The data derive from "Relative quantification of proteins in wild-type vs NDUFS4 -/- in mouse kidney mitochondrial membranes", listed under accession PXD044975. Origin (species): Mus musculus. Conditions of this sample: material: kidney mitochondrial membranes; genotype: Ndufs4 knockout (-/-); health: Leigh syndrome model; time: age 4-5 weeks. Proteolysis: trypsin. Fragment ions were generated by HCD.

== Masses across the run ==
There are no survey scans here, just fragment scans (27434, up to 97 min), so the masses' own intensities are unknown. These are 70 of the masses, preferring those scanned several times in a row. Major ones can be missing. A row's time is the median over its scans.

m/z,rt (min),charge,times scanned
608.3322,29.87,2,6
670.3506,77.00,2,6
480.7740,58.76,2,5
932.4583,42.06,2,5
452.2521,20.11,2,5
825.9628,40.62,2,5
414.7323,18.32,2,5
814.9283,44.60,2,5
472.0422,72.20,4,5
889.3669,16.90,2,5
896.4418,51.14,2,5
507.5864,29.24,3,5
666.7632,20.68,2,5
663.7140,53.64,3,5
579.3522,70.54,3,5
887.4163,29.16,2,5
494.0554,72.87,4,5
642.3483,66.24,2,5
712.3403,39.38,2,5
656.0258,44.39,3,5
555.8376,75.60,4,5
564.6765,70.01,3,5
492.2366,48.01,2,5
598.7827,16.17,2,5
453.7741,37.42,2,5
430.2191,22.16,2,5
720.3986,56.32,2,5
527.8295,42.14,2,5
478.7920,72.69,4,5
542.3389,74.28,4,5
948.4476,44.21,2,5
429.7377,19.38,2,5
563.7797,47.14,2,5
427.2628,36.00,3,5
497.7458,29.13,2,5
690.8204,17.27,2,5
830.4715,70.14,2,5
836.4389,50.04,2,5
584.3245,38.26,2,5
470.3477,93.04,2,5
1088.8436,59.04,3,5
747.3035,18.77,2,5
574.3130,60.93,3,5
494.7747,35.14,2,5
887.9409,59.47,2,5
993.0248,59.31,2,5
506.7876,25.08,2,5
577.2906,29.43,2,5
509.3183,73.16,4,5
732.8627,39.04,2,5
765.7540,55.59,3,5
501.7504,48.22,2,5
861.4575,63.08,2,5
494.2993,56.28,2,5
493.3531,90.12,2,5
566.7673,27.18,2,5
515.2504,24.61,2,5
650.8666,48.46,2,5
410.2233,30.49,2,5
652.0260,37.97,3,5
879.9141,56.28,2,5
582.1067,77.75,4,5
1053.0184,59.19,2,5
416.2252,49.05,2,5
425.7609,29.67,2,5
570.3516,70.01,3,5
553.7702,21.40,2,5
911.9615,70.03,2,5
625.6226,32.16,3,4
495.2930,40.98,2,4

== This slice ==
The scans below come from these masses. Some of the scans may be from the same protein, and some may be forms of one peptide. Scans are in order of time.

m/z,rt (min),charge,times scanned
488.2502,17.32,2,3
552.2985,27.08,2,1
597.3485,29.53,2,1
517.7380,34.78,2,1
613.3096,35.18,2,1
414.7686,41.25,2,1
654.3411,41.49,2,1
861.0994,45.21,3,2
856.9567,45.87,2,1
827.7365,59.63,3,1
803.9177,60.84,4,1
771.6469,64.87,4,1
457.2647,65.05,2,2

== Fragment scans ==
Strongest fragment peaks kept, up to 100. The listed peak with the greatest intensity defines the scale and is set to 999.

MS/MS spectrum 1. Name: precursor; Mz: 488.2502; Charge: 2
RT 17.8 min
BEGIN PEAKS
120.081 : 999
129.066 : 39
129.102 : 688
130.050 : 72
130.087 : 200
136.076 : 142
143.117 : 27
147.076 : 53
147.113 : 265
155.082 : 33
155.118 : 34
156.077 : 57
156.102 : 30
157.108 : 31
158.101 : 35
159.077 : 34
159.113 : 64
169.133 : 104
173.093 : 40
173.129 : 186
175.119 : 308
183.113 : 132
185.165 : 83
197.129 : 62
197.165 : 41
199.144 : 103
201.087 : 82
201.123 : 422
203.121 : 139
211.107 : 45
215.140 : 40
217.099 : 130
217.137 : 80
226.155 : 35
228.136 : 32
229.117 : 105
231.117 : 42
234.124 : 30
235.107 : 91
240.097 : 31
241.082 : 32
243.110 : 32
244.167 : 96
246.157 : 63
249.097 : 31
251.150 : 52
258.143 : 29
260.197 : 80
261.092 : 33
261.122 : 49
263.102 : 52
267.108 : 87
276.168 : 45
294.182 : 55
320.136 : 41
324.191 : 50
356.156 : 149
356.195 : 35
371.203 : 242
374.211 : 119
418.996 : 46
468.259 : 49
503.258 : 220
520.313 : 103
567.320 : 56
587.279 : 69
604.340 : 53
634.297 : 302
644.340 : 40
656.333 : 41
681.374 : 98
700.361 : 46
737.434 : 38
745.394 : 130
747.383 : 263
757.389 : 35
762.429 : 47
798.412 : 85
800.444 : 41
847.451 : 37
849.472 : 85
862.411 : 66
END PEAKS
Best match: EVIMEQAR
Estimated probability: 0.99
Protein: Complex I intermediate-associated protein 30, mitochondrial (Ndufaf1, Q9CWX2)
Identified fragments: y1 (175.119); y2 (246.157); y3 (374.211); y4 (503.258); y5 (634.297); y6 (747.383); b2 (229.117); y1-H2O (157.108); b2-H2O (211.107); b3-H2O (324.191); a2 (201.123)

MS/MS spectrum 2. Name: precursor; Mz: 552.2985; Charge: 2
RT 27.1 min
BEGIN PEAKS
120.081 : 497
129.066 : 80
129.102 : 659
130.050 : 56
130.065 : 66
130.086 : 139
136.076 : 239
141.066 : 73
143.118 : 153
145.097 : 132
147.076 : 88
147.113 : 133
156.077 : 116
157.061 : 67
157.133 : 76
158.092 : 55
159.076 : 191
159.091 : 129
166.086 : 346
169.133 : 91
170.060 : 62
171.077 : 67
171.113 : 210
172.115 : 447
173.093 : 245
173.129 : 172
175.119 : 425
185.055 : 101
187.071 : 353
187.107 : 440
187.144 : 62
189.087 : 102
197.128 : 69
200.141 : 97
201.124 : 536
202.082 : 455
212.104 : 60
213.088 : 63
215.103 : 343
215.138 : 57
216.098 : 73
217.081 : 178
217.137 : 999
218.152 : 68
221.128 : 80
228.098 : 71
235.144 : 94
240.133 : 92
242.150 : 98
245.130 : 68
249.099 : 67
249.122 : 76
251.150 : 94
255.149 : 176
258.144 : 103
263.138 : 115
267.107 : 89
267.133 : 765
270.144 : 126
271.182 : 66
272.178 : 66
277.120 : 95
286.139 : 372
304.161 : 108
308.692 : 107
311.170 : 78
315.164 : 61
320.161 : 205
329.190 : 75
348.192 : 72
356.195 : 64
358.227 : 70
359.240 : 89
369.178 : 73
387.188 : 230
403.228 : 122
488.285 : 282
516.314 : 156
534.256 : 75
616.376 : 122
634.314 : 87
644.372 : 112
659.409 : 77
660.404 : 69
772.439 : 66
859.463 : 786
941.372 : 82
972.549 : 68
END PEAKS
Best match: MISQQLVER
Estimated probability: 0.99
Protein: Mitochondrial inner membrane protein Mpv17 (Mpv17, P19258)
Identified fragments: y1 (175.119); y2 (304.161); y3 (403.228); y4 (516.314); y5 (644.372); y6 (772.439); y7 (859.463); y8 (972.549); b2 (245.130); y1-NH3 (158.092); a2 (217.137)

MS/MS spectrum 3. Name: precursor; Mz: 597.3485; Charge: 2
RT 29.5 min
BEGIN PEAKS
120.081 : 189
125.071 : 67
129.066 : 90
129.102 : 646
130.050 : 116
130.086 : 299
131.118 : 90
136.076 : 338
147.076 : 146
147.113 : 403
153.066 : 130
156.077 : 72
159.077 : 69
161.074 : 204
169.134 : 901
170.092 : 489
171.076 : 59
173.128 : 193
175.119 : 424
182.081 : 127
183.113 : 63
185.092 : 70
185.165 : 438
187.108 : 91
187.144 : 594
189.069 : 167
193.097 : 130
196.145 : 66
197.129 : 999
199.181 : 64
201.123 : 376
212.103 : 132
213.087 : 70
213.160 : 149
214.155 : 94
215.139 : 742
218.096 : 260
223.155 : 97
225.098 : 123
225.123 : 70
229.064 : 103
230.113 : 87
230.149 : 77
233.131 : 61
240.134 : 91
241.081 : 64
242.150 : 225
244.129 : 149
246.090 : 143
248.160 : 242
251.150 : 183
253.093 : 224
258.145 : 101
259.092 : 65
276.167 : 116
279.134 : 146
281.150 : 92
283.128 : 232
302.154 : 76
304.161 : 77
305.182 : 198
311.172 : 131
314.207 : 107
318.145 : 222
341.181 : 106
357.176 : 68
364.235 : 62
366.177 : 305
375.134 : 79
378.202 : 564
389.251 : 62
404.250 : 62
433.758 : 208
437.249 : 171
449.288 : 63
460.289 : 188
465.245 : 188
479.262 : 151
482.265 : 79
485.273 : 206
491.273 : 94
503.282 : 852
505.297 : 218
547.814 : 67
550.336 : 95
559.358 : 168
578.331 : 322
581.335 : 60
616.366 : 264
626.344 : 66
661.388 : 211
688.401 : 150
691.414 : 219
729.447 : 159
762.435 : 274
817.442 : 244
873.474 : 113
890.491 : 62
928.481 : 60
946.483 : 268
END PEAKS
Best match: VLDHLIPGTTK
Estimated probability: 0.99
Protein: Mitochondrial inner membrane protein Mpv17 (Mpv17, P19258)
Identified fragments: y1 (147.113); y2 (248.160); y5 (503.282); y6 (616.366); y7 (729.447); y8^2+ (433.758); y9^2+ (491.273); y10^2+ (547.814); b2 (213.160); b4 (465.245); b5 (578.331); b6 (691.414); y1-H2O (129.102); y1-NH3 (130.086); y2-H2O (230.149); y5-H2O (485.273); y9-H2O^2+ (482.265); a2 (185.165); a4 (437.249); a5 (550.336); int PGTT (357.176); int HLI (364.235); int LDH (366.177); int LDHL (479.262)
Likely also present: NMEEEVAITR, charge 2, m/z 596.29; its peaks: y1 (175.119); b2 (246.090); y2 (276.167); b3 (375.134); y3 (389.251); y4 (460.289); y5 (559.358); y6 (688.401); y7 (817.442); y8 (946.483)

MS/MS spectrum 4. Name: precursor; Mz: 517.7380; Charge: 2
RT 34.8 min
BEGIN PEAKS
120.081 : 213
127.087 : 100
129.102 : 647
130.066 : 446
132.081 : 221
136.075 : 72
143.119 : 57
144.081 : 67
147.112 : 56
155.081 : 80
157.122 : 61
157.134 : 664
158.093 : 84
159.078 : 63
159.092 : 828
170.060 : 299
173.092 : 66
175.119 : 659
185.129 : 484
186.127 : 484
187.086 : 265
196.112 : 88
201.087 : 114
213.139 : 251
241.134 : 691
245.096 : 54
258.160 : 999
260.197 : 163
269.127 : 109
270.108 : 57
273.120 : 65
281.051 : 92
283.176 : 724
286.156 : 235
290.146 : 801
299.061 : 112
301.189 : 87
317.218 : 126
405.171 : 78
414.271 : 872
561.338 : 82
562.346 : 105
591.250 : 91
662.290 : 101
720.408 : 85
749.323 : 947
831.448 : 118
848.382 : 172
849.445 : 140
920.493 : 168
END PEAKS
Best match: WVSAWDDR
Estimated probability: 0.99
Protein: Cytochrome c oxidase subunit 6B1 (Cox6b1, P56391)
Identified fragments: y1 (175.119); y2 (290.146); y3 (405.171); y4 (591.250); y5 (662.290); y6 (749.323); y7 (848.382); b2 (286.156); y1-NH3 (158.093); y2-NH3 (273.120); a2 (258.160); immonium W (159.092)

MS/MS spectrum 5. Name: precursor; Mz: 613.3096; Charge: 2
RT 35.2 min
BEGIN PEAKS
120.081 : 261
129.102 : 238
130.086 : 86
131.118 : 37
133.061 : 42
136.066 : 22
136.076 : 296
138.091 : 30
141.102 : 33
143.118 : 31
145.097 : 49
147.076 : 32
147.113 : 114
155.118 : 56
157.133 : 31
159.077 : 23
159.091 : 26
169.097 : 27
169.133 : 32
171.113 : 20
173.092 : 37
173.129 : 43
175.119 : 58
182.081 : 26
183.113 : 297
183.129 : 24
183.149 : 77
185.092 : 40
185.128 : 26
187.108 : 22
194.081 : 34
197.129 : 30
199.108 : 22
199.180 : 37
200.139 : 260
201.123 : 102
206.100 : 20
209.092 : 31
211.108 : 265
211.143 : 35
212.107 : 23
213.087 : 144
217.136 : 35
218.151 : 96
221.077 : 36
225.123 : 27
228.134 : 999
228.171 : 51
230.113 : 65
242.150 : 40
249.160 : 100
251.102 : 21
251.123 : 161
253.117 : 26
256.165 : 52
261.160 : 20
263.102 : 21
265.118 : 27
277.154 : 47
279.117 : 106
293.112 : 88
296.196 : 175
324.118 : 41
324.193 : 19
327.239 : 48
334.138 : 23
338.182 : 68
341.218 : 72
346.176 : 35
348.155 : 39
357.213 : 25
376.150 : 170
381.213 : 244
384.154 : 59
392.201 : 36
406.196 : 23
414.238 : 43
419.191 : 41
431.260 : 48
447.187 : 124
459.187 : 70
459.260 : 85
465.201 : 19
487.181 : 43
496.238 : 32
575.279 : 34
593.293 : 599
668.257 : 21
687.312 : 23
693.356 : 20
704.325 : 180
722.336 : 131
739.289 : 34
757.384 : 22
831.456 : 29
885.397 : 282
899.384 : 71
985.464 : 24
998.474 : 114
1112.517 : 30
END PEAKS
Best match: LNIYEPDYAK
Estimated probability: 0.99
Protein: Cytochrome P450 4B1 (Cyp4b1, Q64462)
Identified fragments: y1 (147.113); y2 (218.151); y3 (381.213); y4 (496.238); y5 (593.293); y6 (722.336); y7 (885.397); y8 (998.474); y9 (1112.517); b2 (228.134); b3 (341.218); y1-H2O (129.102); y1-NH3 (130.086); y2-NH3 (201.123); y5-H2O (575.279); y6-H2O (704.325); b2-NH3 (211.108); b3-NH3 (324.193); a2 (200.139); int PD-CO (185.092); int PD (213.087); int IY-CO (249.160); int YE-CO (265.118); int IY (277.154); int YE (293.112); int PDY (376.150); int IYE (406.196); int PDYA (447.187); immonium Y (136.076)

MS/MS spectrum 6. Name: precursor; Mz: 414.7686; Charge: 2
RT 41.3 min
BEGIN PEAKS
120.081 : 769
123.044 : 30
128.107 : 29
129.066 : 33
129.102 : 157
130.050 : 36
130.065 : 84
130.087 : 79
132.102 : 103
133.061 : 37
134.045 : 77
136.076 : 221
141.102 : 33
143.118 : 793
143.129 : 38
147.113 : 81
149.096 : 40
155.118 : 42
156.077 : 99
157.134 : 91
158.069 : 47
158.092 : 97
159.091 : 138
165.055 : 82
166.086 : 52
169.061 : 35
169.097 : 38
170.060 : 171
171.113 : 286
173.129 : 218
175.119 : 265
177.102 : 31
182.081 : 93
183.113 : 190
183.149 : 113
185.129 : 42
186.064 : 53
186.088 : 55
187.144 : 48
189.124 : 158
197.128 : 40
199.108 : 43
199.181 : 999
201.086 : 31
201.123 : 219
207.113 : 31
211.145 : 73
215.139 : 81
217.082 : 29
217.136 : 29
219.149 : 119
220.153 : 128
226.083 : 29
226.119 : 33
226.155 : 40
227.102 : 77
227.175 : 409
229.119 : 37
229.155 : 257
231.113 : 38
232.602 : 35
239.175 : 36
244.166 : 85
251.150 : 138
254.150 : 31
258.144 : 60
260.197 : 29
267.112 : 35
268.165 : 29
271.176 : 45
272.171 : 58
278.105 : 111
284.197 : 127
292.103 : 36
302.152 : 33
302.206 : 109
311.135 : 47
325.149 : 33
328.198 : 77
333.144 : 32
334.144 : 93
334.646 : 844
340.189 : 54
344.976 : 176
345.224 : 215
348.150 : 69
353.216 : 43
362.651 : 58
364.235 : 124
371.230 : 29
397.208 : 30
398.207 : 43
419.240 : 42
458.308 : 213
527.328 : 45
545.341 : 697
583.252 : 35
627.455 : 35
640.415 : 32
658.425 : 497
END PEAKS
Best match: GLLSIGLR
Estimated probability: 0.98
Protein: Medium-chain acyl-CoA ligase ACSF2, mitochondrial (Acsf2, Q8VCW8)
Identified fragments: y1 (175.119); y3 (345.224); y4 (458.308); y5 (545.341); y6 (658.425); b2 (171.113); b3 (284.197); b4 (371.230); y1-NH3 (158.092); y2-NH3 (271.176); y3-NH3 (328.198); y5-H2O (527.328); y6-H2O (640.415); b4-H2O (353.216); a2 (143.118); int SIG (258.144)

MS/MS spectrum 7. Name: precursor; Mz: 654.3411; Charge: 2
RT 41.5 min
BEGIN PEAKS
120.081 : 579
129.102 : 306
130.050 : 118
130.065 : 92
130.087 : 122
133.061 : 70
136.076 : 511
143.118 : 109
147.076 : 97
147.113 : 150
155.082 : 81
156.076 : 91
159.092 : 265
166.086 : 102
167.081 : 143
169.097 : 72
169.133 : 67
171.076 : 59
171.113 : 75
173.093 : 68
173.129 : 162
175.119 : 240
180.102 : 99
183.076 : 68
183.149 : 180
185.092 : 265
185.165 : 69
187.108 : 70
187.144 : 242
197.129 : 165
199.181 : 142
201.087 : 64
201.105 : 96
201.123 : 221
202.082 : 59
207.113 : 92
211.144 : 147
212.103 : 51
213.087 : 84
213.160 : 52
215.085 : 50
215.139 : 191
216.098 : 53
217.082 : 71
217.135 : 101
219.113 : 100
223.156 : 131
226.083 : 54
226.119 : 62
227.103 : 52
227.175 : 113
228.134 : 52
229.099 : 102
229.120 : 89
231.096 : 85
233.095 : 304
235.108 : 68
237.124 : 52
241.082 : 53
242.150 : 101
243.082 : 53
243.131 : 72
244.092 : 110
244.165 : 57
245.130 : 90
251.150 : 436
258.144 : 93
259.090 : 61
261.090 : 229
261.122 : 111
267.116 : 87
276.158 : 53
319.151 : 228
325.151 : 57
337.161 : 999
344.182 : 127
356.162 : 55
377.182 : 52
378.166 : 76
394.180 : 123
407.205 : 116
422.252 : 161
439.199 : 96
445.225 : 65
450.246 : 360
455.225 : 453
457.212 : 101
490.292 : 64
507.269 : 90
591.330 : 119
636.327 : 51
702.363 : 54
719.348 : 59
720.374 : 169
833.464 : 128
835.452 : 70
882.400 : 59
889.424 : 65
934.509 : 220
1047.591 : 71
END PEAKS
Best match: EMITLETTLEK
Estimated probability: 0.90
Protein: V-type proton ATPase 116 kDa subunit a 4 (Atp6v0a4, Q920R6)
Identified fragments: y1 (147.113); y2 (276.158); y4 (490.292); y5 (591.330); y6 (720.374); y7 (833.464); y8 (934.509); y9 (1047.591); b2 (261.090); y1-H2O (129.102); y1-NH3 (130.087); y2-H2O (258.144); y6-H2O (702.363); b2-H2O (243.082); b3-H2O (356.162); b4-H2O (457.212); a2 (233.095)

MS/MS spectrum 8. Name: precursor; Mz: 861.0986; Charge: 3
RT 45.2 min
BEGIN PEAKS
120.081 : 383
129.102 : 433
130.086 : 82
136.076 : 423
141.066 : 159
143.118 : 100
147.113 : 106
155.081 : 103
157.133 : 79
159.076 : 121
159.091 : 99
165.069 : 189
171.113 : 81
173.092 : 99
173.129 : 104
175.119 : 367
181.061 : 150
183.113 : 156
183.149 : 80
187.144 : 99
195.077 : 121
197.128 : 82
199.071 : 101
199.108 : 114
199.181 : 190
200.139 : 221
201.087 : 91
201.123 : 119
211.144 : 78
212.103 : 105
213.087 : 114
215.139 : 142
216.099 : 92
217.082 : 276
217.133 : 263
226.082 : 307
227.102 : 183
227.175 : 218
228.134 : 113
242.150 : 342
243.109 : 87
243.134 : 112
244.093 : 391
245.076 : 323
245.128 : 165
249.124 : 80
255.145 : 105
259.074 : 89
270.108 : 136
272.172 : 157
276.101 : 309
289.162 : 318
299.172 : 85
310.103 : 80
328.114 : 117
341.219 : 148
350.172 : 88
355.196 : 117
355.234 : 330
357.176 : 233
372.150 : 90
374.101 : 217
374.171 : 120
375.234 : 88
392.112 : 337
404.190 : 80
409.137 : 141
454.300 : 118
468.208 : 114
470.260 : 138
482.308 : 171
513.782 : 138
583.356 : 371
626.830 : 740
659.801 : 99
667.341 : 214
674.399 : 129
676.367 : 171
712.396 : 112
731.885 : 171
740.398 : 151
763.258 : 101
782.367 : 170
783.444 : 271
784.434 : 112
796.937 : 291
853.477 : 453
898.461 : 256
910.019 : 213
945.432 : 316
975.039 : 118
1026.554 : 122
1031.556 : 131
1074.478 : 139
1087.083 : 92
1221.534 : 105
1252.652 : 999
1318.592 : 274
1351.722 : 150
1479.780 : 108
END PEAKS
Best match: DEM(+15.99)QNEILIQVPEKDAETPLPR
Estimated probability: 0.99
Protein: V-type proton ATPase 116 kDa subunit a 4 (Atp6v0a4, Q920R6)
Identified fragments: y1 (175.119); y2 (272.172); y4 (482.308); y5 (583.356); y6 (712.396); y8 (898.461); y9 (1026.554); y9^2+ (513.782); y11 (1252.652); y11^2+ (626.830); y12 (1351.722); y12^2+ (676.367); y13 (1479.780); y13^2+ (740.398); y14^2+ (796.937); y15^2+ (853.477); y16^2+ (910.019); y18^2+ (1031.556); b2 (245.076); b3 (392.112); b6 (763.258); y2-NH3 (255.145); y13-NH3^2+ (731.885); y19-NH3^2+ (1087.083); b3-CH4SO (328.114); b3-H2O (374.101); a2 (217.082); int IQV (341.219); int PEK (355.196); int LIQ (355.234); int NEI (357.176); int QNE (372.150); int LIQV (454.300); int NEIL (470.260)

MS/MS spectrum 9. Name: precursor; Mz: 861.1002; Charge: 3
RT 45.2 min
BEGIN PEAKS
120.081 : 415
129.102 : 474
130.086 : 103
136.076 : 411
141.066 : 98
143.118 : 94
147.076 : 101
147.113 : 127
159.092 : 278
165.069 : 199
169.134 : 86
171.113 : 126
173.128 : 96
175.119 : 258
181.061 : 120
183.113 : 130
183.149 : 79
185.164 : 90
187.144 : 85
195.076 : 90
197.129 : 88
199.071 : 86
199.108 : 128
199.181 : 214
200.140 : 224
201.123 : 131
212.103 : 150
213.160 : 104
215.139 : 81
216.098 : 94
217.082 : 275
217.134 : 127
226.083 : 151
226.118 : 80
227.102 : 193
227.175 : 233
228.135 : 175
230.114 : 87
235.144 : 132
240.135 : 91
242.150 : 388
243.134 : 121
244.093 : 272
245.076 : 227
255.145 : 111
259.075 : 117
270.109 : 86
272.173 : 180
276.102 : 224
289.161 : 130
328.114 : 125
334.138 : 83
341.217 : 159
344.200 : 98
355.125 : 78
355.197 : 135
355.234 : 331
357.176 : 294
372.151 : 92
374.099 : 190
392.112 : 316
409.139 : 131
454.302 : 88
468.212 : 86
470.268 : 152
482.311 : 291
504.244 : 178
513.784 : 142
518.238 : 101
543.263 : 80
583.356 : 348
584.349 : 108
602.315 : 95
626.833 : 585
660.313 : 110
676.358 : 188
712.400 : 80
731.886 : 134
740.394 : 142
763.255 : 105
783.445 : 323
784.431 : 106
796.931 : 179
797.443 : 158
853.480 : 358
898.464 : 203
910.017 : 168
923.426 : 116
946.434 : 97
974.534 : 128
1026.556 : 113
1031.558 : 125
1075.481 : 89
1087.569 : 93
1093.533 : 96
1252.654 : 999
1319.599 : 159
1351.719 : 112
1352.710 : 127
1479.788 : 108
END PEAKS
The same precursor as scan 8 and at about the same time. Shared peaks include that scan's y12, y12^2+, y13, y13^2+, y14^2+, y15^2+, y16^2+ and y18^2+.
Best match: DEM(+15.99)QNEILIQVPEKDAETPLPR
Estimated probability: 0.99
Protein: V-type proton ATPase 116 kDa subunit a 4 (Atp6v0a4, Q920R6)
Identified fragments: y1 (175.119); y2 (272.173); y4 (482.311); y5 (583.356); y6 (712.400); y7 (783.445); y8 (898.464); y9 (1026.556); y9^2+ (513.784); y11 (1252.654); y11^2+ (626.833); y12 (1351.719); y12^2+ (676.358); y13 (1479.788); y13^2+ (740.394); y14^2+ (796.931); y15^2+ (853.480); y16^2+ (910.017); y17^2+ (974.534); y18^2+ (1031.558); b2 (245.076); b3 (392.112); b6 (763.255); y2-NH3 (255.145); y13-NH3^2+ (731.886); b3-CH4SO (328.114); b3-H2O (374.099); a2 (217.082); int IQV (341.217); int PEK (355.197); int LIQ (355.234); int NEI (357.176); int QNE (372.151); int LIQV (454.302); y12 isotope (1352.710)

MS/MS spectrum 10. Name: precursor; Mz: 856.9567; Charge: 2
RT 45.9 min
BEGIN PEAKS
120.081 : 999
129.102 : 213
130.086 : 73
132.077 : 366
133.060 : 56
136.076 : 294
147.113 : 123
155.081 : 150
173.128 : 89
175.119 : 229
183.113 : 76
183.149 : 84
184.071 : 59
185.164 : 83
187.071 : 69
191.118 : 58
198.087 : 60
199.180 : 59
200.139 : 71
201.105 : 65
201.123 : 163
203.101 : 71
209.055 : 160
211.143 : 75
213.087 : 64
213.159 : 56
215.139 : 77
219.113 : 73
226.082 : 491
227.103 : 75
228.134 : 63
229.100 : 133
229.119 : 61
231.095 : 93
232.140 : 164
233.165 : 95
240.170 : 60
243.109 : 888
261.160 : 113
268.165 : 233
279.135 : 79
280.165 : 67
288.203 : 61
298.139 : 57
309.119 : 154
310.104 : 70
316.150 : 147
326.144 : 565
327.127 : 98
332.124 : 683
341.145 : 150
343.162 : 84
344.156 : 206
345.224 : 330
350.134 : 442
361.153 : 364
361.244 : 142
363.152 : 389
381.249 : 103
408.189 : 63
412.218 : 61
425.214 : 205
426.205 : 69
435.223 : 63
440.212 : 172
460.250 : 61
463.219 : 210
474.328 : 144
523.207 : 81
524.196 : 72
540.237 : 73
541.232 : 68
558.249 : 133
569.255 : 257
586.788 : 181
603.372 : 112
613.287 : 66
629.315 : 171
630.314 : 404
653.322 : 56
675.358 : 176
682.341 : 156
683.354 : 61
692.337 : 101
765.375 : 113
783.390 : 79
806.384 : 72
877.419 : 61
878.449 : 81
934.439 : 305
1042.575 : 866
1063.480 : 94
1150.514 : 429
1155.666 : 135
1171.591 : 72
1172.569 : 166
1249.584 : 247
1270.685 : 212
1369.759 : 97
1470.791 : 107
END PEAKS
Best match: NQTVDIPENVEITLK
Estimated probability: 0.99
Protein: Large ribosomal subunit protein uL6 (Rpl9, P51410)
Identified fragments: y1 (147.113); y3 (361.244); y4 (474.328); y5 (603.372); y9 (1042.575); y10 (1155.666); y11 (1270.685); y12 (1369.759); y13 (1470.791); b2 (243.109); b3 (344.156); b5 (558.249); y1-H2O (129.102); y1-NH3 (130.086); b2-NH3 (226.082); b3-H2O (326.144); b3-NH3 (327.127); b4-H2O (425.214); b5-H2O (540.237); b6-H2O (653.322); int TVD-H2O (298.139); int TVD (316.150); int PEN (341.145); int ENV (343.162); int PENV (440.212); int PENVE (569.255); int PENVEI (682.341)

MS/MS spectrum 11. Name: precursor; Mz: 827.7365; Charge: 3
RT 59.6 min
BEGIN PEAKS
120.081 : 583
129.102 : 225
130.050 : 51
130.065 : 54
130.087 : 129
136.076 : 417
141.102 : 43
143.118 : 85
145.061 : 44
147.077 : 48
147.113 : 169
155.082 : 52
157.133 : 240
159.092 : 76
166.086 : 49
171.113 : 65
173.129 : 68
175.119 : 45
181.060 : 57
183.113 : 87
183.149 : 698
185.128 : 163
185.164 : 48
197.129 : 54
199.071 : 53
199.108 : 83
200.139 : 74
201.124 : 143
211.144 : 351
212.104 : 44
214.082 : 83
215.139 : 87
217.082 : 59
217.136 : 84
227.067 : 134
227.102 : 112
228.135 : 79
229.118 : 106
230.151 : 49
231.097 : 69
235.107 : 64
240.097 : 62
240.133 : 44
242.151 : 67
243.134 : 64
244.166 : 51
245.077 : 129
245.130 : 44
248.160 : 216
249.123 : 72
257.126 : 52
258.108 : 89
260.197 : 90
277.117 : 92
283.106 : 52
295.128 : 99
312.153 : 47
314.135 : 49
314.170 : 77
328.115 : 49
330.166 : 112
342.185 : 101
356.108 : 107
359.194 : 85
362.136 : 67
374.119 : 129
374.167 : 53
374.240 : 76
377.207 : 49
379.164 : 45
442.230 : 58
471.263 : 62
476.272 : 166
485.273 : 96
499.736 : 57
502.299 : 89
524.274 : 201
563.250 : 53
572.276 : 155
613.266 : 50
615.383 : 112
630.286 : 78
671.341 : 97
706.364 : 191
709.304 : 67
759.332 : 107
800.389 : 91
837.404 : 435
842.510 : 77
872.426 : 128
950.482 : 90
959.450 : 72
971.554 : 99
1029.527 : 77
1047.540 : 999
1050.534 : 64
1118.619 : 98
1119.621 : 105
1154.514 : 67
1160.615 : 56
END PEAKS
Best match: ALEQGMELSGSSMIPIMTEVETK
Estimated probability: 0.99
Protein: V-type proton ATPase 116 kDa subunit a 4 (Atp6v0a4, Q920R6)
Identified fragments: y1 (147.113); y2 (248.160); y3 (377.207); y4 (476.272); y6 (706.364); y7 (837.404); y8 (950.482); y9 (1047.540); y9^2+ (524.274); y10 (1160.615); b2 (185.128); b3 (314.170); b4 (442.230); b6 (630.286); b7 (759.332); b8 (872.426); b9 (959.450); y1-H2O (129.102); y1-NH3 (130.087); y2-H2O (230.151); y3-H2O (359.194); y9-H2O (1029.527); b6-NH3 (613.266); a2 (157.133); int ELS-H2O (312.153); int ELS (330.166); int MIP (342.185); int MTE (362.136); int PIMTE (572.276); int PIMTEV (671.341)

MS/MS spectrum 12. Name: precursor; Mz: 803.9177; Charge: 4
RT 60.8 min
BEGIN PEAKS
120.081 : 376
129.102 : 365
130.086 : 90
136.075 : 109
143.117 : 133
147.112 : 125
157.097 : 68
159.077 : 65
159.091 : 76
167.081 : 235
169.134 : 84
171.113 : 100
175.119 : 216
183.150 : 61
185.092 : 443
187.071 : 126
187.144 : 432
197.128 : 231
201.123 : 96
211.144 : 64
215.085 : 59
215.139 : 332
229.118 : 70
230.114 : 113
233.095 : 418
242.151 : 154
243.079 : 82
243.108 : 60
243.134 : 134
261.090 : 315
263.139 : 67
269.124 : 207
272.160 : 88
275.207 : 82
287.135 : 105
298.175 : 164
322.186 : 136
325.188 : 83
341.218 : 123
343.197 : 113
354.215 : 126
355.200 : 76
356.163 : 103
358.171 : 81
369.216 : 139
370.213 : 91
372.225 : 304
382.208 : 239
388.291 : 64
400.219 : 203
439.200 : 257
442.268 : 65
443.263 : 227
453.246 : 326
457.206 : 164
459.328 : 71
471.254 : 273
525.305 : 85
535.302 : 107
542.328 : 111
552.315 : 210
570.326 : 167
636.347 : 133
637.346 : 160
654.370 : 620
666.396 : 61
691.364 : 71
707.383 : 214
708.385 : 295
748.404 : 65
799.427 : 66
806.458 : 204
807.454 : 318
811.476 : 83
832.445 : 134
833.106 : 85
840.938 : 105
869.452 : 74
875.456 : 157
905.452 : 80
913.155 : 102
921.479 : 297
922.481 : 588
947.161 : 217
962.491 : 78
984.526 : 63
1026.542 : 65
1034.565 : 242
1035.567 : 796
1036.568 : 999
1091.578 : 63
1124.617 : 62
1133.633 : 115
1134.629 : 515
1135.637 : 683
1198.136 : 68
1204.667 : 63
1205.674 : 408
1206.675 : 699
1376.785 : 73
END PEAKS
Best match: EMITLETTLEKLEGELQEANQSHQALKK with an M+1 precursor
Estimated probability: 0.85
Protein: V-type proton ATPase 116 kDa subunit a 4 (Atp6v0a4, Q920R6)
Identified fragments: y1 (147.112); y2 (275.207); y3 (388.291); y4 (459.328); y6^3+ (242.151); y7 (811.476); y10 (1124.617); y12^2+ (691.364); y15^2+ (840.938); y16^2+ (905.452); y22^3+ (832.445); y23^3+ (875.456); y24^3+ (913.155); y26^3+ (984.526); b2 (261.090); y1-H2O (129.102); y1-NH3 (130.086); y6-NH3^2+ (354.215); y9-H2O (1035.567); b2-H2O (243.079); b3-H2O (356.163); b4-H2O (457.206); a2 (233.095); y9-H2O isotope (1036.568)

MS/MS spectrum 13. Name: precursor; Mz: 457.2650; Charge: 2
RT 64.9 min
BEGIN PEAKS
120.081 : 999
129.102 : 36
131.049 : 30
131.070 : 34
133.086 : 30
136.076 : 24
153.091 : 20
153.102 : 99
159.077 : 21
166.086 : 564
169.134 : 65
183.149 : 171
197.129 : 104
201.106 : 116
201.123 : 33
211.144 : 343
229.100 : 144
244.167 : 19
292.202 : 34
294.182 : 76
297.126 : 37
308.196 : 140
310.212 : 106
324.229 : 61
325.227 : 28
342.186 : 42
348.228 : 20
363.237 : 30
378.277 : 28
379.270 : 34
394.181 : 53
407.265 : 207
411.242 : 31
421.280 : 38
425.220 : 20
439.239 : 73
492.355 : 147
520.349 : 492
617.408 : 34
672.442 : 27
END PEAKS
Best match: VFM(+15.99)IIFK
Estimated probability: 0.85
Protein: V-type proton ATPase 116 kDa subunit a 4 (Atp6v0a4, Q920R6)
Identified fragments: y2 (294.182); y3 (407.265); y4 (520.349); b3 (394.181); y1-H2O (129.102); immonium F (120.081)

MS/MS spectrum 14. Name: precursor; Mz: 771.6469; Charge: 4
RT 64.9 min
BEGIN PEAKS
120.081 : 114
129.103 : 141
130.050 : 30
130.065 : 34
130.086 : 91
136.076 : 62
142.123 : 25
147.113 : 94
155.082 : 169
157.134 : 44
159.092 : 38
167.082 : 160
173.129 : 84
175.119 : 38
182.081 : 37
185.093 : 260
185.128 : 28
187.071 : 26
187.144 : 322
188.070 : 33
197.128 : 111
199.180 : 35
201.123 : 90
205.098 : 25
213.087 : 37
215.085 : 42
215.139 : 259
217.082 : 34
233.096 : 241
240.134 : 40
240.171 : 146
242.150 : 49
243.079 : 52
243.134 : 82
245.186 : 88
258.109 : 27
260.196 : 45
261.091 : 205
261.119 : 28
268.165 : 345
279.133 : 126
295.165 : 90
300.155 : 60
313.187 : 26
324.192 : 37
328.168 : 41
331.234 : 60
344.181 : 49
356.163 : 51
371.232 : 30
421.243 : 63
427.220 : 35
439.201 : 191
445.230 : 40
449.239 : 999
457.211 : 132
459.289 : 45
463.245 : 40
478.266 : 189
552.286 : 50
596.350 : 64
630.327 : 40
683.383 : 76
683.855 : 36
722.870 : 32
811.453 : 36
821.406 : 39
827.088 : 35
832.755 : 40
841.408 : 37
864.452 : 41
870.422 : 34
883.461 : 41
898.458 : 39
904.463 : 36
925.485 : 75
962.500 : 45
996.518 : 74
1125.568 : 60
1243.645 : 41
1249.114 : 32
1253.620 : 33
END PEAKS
Best match: EMITLETTLEKLEGELQEANQSHQALK
Estimated probability: 0.99
Protein: V-type proton ATPase 116 kDa subunit a 4 (Atp6v0a4, Q920R6)
Identified fragments: y1 (147.113); y2 (260.196); y3 (331.234); y4 (459.289); y5 (596.350); y6 (683.383); y8 (925.485); y8^2+ (463.245); y9 (996.518); y10 (1125.568); y11 (1253.620); y12^2+ (683.855); y15^2+ (841.408); y22^3+ (832.755); b2 (261.091); y1-H2O (129.103); y1-NH3 (130.086); b2-H2O (243.079); b3-H2O (356.163); b4-H2O (457.211); a2 (233.096); int LEG (300.155); int QAL (313.187); int TLE (344.181); int TLET (445.230)

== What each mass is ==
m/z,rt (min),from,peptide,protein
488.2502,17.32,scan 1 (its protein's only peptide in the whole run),EVIMEQAR,Ndufaf1 (rests on one peptide)
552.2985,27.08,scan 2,MISQQLVER,Mpv17
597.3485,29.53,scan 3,VLDHLIPGTTK,Mpv17
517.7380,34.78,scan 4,WVSAWDDR,Cox6b1
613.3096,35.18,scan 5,LNIYEPDYAK,Cyp4b1
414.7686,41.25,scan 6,GLLSIGLR,Acsf2
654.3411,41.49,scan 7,EMITLETTLEK,Atp6v0a4
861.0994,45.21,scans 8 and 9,DEM(+15.99)QNEILIQVPEKDAETPLPR,Atp6v0a4
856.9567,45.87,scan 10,NQTVDIPENVEITLK,Rpl9
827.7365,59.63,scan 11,ALEQGMELSGSSMIPIMTEVETK,Atp6v0a4
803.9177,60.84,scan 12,EMITLETTLEKLEGELQEANQSHQALKK with an M+1 precursor,Atp6v0a4
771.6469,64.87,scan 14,EMITLETTLEKLEGELQEANQSHQALK,Atp6v0a4
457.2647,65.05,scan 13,VFM(+15.99)IIFK,Atp6v0a4

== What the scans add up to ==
- Scans 2 and 3: 2 peptides of Mitochondrial inner membrane protein Mpv17 (Mpv17, P19258). These scans cover residues 32-40 and 72-82 of its 176 residues.
- Scans 7, 8, 9, 11, 12, 13 and 14: 6 peptides of V-type proton ATPase 116 kDa subunit a 4 (Atp6v0a4, Q920R6). These scans cover residues 70-119, 338-360 and 591-597 of its 833 residues.